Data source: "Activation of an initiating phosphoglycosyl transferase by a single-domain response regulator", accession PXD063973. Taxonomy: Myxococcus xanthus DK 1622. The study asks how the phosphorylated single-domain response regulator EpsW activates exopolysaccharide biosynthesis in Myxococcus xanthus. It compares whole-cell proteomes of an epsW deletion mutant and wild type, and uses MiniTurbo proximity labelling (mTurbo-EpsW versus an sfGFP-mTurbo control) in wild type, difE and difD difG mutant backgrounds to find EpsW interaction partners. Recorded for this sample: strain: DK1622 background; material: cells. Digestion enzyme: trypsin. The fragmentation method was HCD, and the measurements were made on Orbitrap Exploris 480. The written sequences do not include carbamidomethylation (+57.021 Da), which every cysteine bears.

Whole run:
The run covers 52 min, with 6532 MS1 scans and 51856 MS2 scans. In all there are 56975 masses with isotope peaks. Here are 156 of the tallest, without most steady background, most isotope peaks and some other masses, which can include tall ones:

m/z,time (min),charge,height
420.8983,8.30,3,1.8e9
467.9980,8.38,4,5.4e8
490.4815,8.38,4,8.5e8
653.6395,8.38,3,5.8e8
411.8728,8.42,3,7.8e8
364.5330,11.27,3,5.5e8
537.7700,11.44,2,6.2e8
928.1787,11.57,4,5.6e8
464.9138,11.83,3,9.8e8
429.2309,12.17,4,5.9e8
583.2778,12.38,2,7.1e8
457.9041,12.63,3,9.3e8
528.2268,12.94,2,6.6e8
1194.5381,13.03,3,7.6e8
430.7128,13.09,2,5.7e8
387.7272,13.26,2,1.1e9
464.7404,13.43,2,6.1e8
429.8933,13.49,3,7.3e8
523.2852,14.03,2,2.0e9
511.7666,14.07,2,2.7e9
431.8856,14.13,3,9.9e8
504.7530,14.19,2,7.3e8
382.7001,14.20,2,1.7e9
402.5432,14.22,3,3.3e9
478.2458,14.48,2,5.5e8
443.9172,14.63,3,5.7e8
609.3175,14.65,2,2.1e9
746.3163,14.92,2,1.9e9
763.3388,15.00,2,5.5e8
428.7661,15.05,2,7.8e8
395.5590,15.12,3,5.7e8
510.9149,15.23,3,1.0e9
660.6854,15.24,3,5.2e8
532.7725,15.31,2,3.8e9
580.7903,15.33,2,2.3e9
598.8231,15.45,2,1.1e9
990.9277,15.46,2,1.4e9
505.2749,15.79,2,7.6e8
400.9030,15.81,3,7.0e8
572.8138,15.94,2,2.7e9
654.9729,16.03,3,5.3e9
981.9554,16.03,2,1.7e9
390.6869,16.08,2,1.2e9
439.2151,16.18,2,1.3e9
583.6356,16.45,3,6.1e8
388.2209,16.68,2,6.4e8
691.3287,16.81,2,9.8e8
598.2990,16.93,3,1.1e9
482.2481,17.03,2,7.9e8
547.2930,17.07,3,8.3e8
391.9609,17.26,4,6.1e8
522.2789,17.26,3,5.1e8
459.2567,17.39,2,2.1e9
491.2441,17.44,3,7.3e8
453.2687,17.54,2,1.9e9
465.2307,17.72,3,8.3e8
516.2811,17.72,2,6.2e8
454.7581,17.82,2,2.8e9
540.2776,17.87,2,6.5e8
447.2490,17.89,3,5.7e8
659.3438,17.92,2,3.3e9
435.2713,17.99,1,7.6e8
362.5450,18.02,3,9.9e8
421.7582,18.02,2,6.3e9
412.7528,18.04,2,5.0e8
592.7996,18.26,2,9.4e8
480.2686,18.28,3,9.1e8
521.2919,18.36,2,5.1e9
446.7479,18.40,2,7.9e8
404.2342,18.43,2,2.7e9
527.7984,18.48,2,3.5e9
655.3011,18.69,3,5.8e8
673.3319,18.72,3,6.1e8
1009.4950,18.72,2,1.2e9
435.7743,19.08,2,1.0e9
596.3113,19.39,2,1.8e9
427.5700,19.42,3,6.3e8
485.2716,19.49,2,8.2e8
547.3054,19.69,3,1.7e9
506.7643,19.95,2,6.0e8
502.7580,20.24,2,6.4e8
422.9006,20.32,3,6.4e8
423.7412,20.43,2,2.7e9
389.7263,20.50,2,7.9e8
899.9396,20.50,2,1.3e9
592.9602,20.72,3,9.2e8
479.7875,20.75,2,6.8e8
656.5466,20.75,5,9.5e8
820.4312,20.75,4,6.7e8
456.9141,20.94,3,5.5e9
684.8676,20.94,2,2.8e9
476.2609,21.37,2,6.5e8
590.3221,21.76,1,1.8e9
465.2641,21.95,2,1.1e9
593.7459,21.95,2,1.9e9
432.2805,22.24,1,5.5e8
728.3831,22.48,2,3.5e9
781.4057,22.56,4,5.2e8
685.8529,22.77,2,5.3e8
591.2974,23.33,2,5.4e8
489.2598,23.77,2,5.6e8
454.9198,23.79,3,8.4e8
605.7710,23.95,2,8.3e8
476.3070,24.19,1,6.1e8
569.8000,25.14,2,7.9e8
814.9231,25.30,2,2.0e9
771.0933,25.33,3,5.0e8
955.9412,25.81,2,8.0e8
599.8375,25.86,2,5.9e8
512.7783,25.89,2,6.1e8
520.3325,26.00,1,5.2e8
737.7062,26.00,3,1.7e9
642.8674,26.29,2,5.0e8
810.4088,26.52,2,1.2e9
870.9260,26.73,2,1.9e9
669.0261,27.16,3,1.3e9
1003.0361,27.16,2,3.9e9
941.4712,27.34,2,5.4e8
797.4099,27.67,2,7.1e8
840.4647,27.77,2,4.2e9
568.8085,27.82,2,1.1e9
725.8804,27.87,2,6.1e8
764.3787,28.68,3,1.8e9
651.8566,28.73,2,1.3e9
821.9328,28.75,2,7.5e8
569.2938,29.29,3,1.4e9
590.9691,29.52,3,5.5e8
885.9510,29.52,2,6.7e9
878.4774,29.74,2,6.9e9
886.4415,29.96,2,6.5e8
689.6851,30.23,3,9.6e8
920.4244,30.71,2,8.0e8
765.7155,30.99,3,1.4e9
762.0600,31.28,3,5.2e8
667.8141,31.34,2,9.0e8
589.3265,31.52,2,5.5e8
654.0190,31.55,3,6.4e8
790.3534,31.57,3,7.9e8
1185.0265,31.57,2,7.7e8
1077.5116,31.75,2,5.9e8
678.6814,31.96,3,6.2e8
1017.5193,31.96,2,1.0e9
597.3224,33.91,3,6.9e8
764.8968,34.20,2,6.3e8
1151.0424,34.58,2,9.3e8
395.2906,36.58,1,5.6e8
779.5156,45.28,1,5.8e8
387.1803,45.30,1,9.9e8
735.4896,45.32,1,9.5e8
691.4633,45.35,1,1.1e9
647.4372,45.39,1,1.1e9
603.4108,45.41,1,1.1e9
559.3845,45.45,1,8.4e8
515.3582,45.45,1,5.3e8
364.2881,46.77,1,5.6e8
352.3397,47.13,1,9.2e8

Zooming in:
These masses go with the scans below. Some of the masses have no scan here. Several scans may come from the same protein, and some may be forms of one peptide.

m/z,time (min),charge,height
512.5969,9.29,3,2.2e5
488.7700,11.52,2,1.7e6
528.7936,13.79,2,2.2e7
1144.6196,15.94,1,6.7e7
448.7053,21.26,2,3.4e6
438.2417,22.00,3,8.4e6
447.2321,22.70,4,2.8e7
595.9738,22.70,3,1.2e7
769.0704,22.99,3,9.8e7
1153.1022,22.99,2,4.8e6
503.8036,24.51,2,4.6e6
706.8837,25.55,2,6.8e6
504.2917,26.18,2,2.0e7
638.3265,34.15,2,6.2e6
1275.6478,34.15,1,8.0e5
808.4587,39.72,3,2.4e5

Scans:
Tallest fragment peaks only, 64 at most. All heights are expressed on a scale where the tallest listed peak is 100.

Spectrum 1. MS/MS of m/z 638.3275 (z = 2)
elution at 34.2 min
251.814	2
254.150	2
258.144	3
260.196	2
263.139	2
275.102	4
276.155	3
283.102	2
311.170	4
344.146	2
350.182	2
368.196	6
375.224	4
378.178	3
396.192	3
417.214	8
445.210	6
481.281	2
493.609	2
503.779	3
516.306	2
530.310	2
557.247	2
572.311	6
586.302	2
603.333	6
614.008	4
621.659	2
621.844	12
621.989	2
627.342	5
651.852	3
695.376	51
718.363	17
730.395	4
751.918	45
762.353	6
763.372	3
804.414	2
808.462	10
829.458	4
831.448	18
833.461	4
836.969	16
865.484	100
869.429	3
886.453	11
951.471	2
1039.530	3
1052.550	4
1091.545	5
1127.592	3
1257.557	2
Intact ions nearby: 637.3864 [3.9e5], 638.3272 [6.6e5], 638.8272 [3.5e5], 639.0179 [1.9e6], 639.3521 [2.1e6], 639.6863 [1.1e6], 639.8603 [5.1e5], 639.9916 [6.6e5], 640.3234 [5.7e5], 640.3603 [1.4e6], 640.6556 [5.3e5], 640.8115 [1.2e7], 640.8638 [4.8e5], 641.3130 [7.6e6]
Candidates:
* [Gln->pyro-Glu]-QYGLIDEVVEK [90%]
Source protein: ATP-dependent Clp protease proteolytic subunit 2 (clpP2, O30612)
Peak labels:
831.448,y7
718.363,y6
417.214,a4
603.333,y5
445.210,b4
375.224,y3
275.102,b2
276.155,y2
258.144,y2-H2O
586.302,y5-NH3

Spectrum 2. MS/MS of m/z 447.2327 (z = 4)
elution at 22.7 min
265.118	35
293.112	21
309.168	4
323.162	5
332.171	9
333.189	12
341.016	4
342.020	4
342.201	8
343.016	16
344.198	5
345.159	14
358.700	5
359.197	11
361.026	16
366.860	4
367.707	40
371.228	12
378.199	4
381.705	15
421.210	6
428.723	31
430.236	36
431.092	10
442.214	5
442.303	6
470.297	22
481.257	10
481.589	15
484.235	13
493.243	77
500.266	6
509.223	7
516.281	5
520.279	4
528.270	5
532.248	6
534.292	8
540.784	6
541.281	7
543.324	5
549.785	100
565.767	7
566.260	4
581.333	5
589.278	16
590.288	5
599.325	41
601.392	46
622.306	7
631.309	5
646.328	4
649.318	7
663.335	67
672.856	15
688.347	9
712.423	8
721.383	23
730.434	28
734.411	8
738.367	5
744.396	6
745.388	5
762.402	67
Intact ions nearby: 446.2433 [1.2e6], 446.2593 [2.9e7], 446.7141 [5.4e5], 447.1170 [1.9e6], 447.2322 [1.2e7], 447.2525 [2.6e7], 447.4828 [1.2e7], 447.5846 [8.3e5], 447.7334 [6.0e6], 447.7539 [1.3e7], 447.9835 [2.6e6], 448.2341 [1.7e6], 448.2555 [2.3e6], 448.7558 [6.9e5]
Candidates:
* MNVPFVIETTHRGER [99%]
Source protein: ATP-dependent Clp protease proteolytic subunit 2 (clpP2, O30612)
Peak labels:
549.785,y9++
493.243,y8++
762.402,y13-NH3++
599.325,y10++
428.723,y7++
721.383,y12++
589.278,b5
481.589,y12+++ M+1
672.856,y11++
345.159,b3
484.235,y8-H2O++
481.257,y12+++
688.347,b6
342.201,int VIE
541.281,y9-H2O++ M+1
540.784,y9-H2O++
442.214,b4
344.198,int VPF
738.367,y6-NH3
366.860,y9+++
378.199,y6++

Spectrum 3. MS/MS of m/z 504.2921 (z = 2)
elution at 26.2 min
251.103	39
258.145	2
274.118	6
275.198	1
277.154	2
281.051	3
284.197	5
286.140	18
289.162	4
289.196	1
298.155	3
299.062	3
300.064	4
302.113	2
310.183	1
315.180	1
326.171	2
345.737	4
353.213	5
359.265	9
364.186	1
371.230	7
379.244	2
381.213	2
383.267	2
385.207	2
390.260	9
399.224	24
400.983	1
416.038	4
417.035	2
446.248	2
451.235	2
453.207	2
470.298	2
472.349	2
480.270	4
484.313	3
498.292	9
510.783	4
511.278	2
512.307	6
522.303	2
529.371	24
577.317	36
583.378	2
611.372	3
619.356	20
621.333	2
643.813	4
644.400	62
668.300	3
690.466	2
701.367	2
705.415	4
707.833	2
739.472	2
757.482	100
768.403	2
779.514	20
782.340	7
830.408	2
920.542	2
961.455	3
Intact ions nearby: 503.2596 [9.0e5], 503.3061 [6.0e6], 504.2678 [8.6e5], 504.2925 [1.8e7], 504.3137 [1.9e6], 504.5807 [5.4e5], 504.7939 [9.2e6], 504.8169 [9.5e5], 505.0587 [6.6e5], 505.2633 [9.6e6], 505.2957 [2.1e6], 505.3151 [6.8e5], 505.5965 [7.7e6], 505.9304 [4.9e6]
Candidates:
* SYIN[Deamidated]GLIVK [99%]
Source protein: ATP-dependent Clp protease proteolytic subunit 2 (clpP2, O30612)
Peak labels:
757.482,y7
644.400,y6
251.103,b2
529.371,y5
399.224,int IN[Deamidated]GL
286.140,int IN[Deamidated]G
359.265,y3
284.197,int GLI
379.244,y7++
277.154,int YI
920.542,y8
383.267,int GLIV
472.349,y4
364.186,b3

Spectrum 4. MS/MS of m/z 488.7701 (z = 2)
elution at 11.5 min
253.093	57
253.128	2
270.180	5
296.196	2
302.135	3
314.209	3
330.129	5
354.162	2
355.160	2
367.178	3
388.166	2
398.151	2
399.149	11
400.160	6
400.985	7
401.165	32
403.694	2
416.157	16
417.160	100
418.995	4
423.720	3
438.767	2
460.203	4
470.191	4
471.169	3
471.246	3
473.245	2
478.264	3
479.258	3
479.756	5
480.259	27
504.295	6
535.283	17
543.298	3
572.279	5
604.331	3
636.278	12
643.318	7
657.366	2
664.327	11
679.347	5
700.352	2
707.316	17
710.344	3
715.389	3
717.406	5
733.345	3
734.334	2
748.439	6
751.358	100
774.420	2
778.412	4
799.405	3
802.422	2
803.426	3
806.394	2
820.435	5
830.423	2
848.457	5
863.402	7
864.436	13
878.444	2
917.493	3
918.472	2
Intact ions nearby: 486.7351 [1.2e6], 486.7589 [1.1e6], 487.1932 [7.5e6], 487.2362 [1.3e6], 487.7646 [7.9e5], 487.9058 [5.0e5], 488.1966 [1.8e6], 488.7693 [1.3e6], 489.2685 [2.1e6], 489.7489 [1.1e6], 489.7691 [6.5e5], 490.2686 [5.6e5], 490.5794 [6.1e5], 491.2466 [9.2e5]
Candidates:
* RYALPNSR [90%]
Source protein: ATP-dependent Clp protease proteolytic subunit 2 (clpP2, O30612)
Peak labels:
480.259,prec-NH3++
504.295,b4
820.435,y7
479.756,prec-H2O++
715.389,b6
657.366,y6
473.245,y4
802.422,b7

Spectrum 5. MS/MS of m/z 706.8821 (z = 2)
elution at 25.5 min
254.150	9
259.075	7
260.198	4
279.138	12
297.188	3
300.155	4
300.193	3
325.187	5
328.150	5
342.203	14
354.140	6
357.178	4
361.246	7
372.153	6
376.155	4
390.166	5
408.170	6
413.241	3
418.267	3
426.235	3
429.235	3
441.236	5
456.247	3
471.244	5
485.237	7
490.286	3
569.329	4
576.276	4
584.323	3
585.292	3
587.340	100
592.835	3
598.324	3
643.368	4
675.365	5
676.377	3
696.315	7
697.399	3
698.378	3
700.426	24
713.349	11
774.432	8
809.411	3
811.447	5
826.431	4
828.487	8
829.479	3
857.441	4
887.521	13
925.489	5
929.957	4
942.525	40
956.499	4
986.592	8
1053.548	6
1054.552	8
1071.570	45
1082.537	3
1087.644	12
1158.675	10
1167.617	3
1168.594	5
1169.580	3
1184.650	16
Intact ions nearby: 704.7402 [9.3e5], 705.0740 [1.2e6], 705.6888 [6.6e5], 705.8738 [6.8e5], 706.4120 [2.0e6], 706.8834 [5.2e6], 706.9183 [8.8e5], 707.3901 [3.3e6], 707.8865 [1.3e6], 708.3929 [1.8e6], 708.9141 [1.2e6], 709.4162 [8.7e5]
Candidates:
* DIIENQIPETLK [99%]
Source protein: SCP-2 sterol transfer family protein (MXAN_2963, Q1D851)
Peak labels:
587.340,y5
1071.570,y9
942.525,y8
700.426,y6
1184.650,y10
342.203,b3
713.349,b6
828.487,y7
1054.552,y9-NH3
485.237,int IENQ
361.246,y3
696.315,b6-NH3
372.153,int ENQ
354.140,int ENQ-H2O
471.244,b4
441.236,int IPET
328.150,int PET
826.431,b7
357.178,int IEN
569.329,y5-H2O
260.198,y2
585.292,b5
1167.617,y10-NH3
592.835,y10++
809.411,b7-NH3
490.286,y4
584.323,y10-NH3++
698.378,prec-NH3++
Further peaks fit a co-eluting peptide: GPVATVLVQEGTLK/2 at m/z 706.41, with b3 254.150, b4 325.187, y4 418.267, b5 426.235, y6 675.365, y7 774.432, y8 887.521, y9 986.592, y10 1087.644, y11 1158.675

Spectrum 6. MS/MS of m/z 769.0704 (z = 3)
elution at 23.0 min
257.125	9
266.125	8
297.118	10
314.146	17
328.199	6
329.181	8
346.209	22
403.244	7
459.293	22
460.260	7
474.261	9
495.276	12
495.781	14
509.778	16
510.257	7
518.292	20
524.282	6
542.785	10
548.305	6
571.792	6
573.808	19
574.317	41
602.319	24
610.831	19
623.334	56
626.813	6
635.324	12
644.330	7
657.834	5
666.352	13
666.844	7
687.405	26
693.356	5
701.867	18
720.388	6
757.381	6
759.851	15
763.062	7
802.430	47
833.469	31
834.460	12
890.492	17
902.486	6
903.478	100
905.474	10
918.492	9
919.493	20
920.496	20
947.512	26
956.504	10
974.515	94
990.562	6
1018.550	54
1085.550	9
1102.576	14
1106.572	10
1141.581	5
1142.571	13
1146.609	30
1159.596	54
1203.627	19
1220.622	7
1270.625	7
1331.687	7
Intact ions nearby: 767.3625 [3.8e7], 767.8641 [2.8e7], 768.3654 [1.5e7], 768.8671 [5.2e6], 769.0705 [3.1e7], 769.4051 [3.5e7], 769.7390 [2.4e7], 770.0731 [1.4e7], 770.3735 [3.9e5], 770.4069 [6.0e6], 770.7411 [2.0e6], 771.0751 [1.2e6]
Candidates:
* IMIHQPLGGAQGQATDIDIQAK [99%]
Source protein: ATP-dependent Clp protease proteolytic subunit 2 (clpP2, O30612)
Peak labels:
903.478,y8
974.515,y9
623.334,b5
1159.596,y11
1018.550,b10
802.430,y7
574.317,y5
833.469,b7
1146.609,b11
947.512,b9
687.405,y6
602.319,b12++
346.209,y3
459.293,y4
573.808,b11++
1203.627,b12
701.867,b14++
314.146,int QGQ
890.492,b8
509.778,b10++
1102.576,y10
666.352,b13++
1142.571,y11-NH3
495.276,b4
635.324,y12-H2O++
956.504,y9-H2O
542.785,y10-H2O++
474.261,b9++
1085.550,y10-NH3
257.125,int GAQ
329.181,y3-NH3
266.125,int HQ
1331.687,b13
763.062,prec-H2O+++
1270.625,y12-NH3
644.330,y12++
524.282,int PLGGAQ
571.792,y11-NH3++
720.388,b6
990.562,a10
328.199,y3-H2O
693.356,b14-NH3++
657.834,b13-NH3++
1141.581,y11-H2O

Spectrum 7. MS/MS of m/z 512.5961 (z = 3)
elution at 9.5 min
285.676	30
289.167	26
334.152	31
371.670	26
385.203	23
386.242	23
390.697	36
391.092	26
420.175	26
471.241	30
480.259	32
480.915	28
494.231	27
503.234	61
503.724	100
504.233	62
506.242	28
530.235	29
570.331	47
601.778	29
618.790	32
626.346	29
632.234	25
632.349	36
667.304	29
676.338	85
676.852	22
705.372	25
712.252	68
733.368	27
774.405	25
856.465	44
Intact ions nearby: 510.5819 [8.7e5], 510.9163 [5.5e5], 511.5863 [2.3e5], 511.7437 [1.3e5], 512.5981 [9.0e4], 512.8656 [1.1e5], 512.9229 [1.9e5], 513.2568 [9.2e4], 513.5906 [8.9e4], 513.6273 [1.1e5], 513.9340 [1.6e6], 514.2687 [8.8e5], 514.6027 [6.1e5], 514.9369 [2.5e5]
Candidates:
* LAEALQSRHTSWH [40%]
* none of these [60%]
Source protein: Response regulator (MXAN_2021, Q1DAS3), if the peptide is right
Peak labels:
676.338,y11++
334.152,y5++
667.304,y5
530.235,y4
626.346,b6
385.203,b4

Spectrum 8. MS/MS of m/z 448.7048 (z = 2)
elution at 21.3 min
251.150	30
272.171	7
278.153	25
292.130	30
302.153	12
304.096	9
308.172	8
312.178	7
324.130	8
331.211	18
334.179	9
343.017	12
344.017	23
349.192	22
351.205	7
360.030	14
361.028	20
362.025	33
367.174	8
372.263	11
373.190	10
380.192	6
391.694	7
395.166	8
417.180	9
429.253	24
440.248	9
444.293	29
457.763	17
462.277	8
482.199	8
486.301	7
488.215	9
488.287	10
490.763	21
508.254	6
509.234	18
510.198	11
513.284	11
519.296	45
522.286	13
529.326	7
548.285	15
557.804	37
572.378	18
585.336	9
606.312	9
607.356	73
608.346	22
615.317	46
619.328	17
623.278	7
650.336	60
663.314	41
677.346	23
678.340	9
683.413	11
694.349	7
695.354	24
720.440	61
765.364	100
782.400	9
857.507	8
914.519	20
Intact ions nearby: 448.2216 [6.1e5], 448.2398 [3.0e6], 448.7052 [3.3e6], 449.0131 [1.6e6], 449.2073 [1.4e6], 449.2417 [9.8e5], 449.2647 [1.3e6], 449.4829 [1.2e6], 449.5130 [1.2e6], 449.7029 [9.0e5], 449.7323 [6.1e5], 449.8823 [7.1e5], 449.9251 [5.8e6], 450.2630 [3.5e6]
Candidates:
* MDMGLAMK [99%]
Source protein: SCP-2 sterol transfer family protein (MXAN_2963, Q1D851)
Peak labels:
765.364,y7
650.336,y6
519.296,y5
278.153,y2
349.192,y3
302.153,int MGL
373.190,int MGLA
417.180,int DMGL
304.096,int DMG
462.277,y4

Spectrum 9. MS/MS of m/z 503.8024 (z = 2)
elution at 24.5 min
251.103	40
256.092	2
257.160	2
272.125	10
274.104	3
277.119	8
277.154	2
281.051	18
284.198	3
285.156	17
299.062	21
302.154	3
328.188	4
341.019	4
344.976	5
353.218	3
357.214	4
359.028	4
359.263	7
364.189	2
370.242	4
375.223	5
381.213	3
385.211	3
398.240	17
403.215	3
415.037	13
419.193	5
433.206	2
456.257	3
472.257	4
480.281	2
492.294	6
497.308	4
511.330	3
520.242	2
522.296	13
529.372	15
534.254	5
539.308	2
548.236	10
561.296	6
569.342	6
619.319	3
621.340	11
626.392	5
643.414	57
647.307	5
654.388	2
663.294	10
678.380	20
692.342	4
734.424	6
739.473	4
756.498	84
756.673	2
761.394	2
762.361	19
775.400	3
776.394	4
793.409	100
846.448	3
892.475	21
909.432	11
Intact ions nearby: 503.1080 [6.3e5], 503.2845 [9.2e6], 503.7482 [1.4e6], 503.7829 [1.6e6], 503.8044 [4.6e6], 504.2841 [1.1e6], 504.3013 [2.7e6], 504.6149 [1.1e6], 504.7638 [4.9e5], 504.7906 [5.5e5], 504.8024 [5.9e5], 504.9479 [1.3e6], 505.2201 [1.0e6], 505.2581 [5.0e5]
Relative to scan 3, the neutral mass is about 0.98 Da lighter. The peaks in common include scan 3's b2, b3, y3 and y5. Moved by the same mass: scan 3's y6 to 643.414, y7 to 756.498.
Candidates:
* SYINGLIVK [95%]
Source protein: ATP-dependent Clp protease proteolytic subunit 2 (clpP2, O30612)
Peak labels:
756.498,y7
643.414,y6
251.103,b2
285.156,int ING
398.240,int INGL
529.372,y5
359.263,y3
626.392,y6-NH3
739.473,y7-NH3
370.242,y7-NH3++
284.198,int GLI
364.189,b3
Further peaks fit a co-eluting peptide: LVDGVFEVK/2 at m/z 503.28, with b3 328.188, y3 375.223, b4 385.211, y4 522.296, y6 678.380, y7 793.409, y8 892.475

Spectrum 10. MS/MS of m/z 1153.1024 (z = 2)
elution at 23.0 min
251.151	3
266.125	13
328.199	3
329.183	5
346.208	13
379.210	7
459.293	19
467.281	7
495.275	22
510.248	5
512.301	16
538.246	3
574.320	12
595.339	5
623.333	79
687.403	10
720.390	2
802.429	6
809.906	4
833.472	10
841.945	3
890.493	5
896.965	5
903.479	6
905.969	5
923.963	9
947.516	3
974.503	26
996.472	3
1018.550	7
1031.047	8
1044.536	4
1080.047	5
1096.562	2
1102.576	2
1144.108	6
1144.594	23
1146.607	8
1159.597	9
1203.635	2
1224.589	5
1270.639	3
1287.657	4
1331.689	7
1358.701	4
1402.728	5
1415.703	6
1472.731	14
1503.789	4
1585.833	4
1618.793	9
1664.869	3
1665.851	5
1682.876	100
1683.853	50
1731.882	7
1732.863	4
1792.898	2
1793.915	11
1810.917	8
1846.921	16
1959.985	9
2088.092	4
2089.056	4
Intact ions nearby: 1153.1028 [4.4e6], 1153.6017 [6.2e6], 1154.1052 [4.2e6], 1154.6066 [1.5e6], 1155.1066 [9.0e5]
The same neutral mass as scan 6, in a different charge state and at about the same time. The peaks in common include that scan's y4, y5, y6, y7, y8, y9, y10 and y11.
Candidates:
* IMIHQPLGGAQGQATDIDIQAK [99%]
Source protein: ATP-dependent Clp protease proteolytic subunit 2 (clpP2, O30612)
Peak labels:
1682.876,y17
623.333,b5
974.503,y9
1144.594,prec-NH3++
495.275,b4
459.293,y4
1846.921,b18
1472.731,y15
266.125,int HQ
346.208,y3
574.320,y5
1793.915,y18-NH3
833.472,b7
687.403,y6
1959.985,b19
923.963,b18++
1159.597,y11
1618.793,b16
1146.607,b11
1810.917,y18
1031.047,y20++
1731.882,b17
467.281,a4
1018.550,b10
379.210,int IHQ
1331.689,b13
1144.108,prec-H2O++
1415.703,y14
802.429,y7
903.479,y8
896.965,y18-H2O++
329.183,y3-NH3
905.969,y18++
510.248,int MIHQ
1402.728,b14
595.339,a5
1665.851,y17-NH3
1080.047,b21++
890.493,b8
1585.833,y16
1287.657,y12
809.906,b16++
1358.701,y13
1503.789,b15
1044.536,b20++
328.199,y3-H2O
841.945,y17++
1270.639,y12-NH3
947.516,b9
1664.869,y17-H2O
251.151,int IH
1203.635,b12
720.390,b6
1096.562,y21++
1792.898,y18-H2O
1102.576,y10

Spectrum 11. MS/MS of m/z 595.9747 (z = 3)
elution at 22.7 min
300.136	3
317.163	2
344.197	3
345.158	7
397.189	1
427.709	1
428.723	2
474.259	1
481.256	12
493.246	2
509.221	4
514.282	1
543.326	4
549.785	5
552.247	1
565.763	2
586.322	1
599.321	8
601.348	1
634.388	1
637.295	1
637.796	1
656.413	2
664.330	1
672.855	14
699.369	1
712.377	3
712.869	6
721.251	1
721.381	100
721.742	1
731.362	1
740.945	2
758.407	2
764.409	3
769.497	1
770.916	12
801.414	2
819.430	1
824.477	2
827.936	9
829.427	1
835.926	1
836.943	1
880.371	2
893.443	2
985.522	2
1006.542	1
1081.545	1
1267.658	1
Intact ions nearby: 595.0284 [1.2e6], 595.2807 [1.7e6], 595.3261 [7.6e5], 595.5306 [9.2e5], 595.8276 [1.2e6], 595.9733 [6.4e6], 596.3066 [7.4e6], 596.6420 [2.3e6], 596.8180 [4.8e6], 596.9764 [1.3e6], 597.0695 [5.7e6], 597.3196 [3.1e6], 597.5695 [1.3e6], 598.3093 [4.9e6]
Same neutral mass as scan 2, in a different charge state and at about the same time. Recurring here: scan 2's b3, y7++, y8++, y9++, y10++, y11++, y12++ and y12+++.
Candidates:
* MNVPFVIETTHRGER [99%]
Source protein: ATP-dependent Clp protease proteolytic subunit 2 (clpP2, O30612)
Peak labels:
721.381,y12++
672.855,y11++
481.256,y12+++
770.916,y13++
827.936,y14++
599.321,y10++
345.158,b3
712.869,y12-NH3++
549.785,y9++
344.197,int VPF
712.377,y12-H2O++
428.723,y7++
493.246,y8++
317.163,a3
1081.545,y9-NH3
586.322,int PFVIE
819.430,y14-NH3++
514.282,y13+++

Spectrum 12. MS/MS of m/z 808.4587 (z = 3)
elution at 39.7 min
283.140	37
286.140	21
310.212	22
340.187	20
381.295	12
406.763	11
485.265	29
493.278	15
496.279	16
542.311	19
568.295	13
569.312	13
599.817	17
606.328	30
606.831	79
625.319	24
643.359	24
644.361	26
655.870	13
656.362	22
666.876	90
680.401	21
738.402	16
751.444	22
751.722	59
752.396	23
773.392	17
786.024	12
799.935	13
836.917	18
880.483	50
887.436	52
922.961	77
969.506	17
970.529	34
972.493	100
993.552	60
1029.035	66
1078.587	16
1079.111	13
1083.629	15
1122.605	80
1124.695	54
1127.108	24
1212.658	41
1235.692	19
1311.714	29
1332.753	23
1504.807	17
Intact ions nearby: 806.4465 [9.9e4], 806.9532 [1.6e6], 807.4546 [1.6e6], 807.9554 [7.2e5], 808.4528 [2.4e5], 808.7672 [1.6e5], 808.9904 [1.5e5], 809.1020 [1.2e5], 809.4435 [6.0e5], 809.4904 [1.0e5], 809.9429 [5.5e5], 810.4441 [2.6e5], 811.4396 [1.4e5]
Candidates: no reliable match
Seems to contain ions of: LGDPIELEALSSVFK/2 at m/z 809.44, with b3 286.140, b5 496.279, b6 625.319, y6 680.401, b7 738.402, y8 880.483, y10 1122.605, y11 1235.692

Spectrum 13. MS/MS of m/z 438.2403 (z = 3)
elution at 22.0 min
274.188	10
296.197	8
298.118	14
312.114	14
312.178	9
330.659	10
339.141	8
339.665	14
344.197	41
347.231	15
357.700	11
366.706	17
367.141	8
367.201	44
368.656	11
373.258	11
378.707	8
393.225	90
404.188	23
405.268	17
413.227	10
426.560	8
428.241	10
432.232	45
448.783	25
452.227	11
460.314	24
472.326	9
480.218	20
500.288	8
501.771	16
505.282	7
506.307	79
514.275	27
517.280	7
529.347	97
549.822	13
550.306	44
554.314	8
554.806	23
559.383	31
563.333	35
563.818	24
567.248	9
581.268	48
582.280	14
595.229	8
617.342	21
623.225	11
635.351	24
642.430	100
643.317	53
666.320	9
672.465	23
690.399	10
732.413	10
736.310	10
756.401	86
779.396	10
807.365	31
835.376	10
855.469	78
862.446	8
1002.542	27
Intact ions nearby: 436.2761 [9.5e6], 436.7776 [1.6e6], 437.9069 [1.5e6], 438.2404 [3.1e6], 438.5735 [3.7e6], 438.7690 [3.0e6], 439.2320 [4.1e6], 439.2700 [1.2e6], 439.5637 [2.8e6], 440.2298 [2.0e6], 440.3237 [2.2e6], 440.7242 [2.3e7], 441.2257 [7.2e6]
Candidates:
* NVPFVIETTHR [99%]
Source protein: ATP-dependent Clp protease proteolytic subunit 2 (clpP2, O30612)
Peak labels:
756.401,y6
855.469,y7
643.317,y5
432.232,prec-H2O+++
367.201,y9+++
550.306,y9++
344.197,int VPF
514.275,y4
1002.542,y8
501.771,y8++
413.227,y3
428.241,y7++
312.178,y2
378.707,y6++
Further peaks fit a co-eluting peptide: AYLGVVVR/2 at m/z 438.77, with y2 274.188, y3 373.258, y4 472.326, y5 529.347, y6 642.430

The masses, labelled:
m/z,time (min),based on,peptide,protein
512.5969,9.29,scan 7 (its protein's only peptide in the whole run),LAEALQSRHTSWH (only a guess),"Response regulator (Q1DAS3), if the peptide is right (rests on one peptide)"
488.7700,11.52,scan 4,RYALPNSR,clpP2
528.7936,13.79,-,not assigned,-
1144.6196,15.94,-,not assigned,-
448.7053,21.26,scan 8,MDMGLAMK,SCP-2 sterol transfer family protein (Q1D851)
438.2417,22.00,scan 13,NVPFVIETTHR,clpP2
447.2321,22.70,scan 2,MNVPFVIETTHRGER,clpP2
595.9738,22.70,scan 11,MNVPFVIETTHRGER,clpP2
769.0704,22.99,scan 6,IMIHQPLGGAQGQATDIDIQAK,clpP2
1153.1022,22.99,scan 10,IMIHQPLGGAQGQATDIDIQAK,clpP2
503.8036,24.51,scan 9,SYINGLIVK,clpP2
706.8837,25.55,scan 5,DIIENQIPETLK,SCP-2 sterol transfer family protein (Q1D851)
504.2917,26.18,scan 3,SYIN[Deamidated]GLIVK,clpP2
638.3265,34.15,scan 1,[Gln->pyro-Glu]-QYGLIDEVVEK,clpP2
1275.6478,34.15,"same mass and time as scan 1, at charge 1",[Gln->pyro-Glu]-QYGLIDEVVEK,clpP2
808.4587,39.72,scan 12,not assigned,-

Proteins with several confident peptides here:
- Scans 1, 2, 3, 4, 6, 9, 10, 11 and 13: 6 peptides of ATP-dependent Clp protease proteolytic subunit 2 (clpP2, O30612). These scans cover residues 1-15, 111-140, 147-155 and 181-191 of its 203 residues.
- Scans 5 and 8: 2 peptides of SCP-2 sterol transfer family protein (MXAN_2963, Q1D851). These scans cover residues 5-16 and 95-102 of its 107 residues.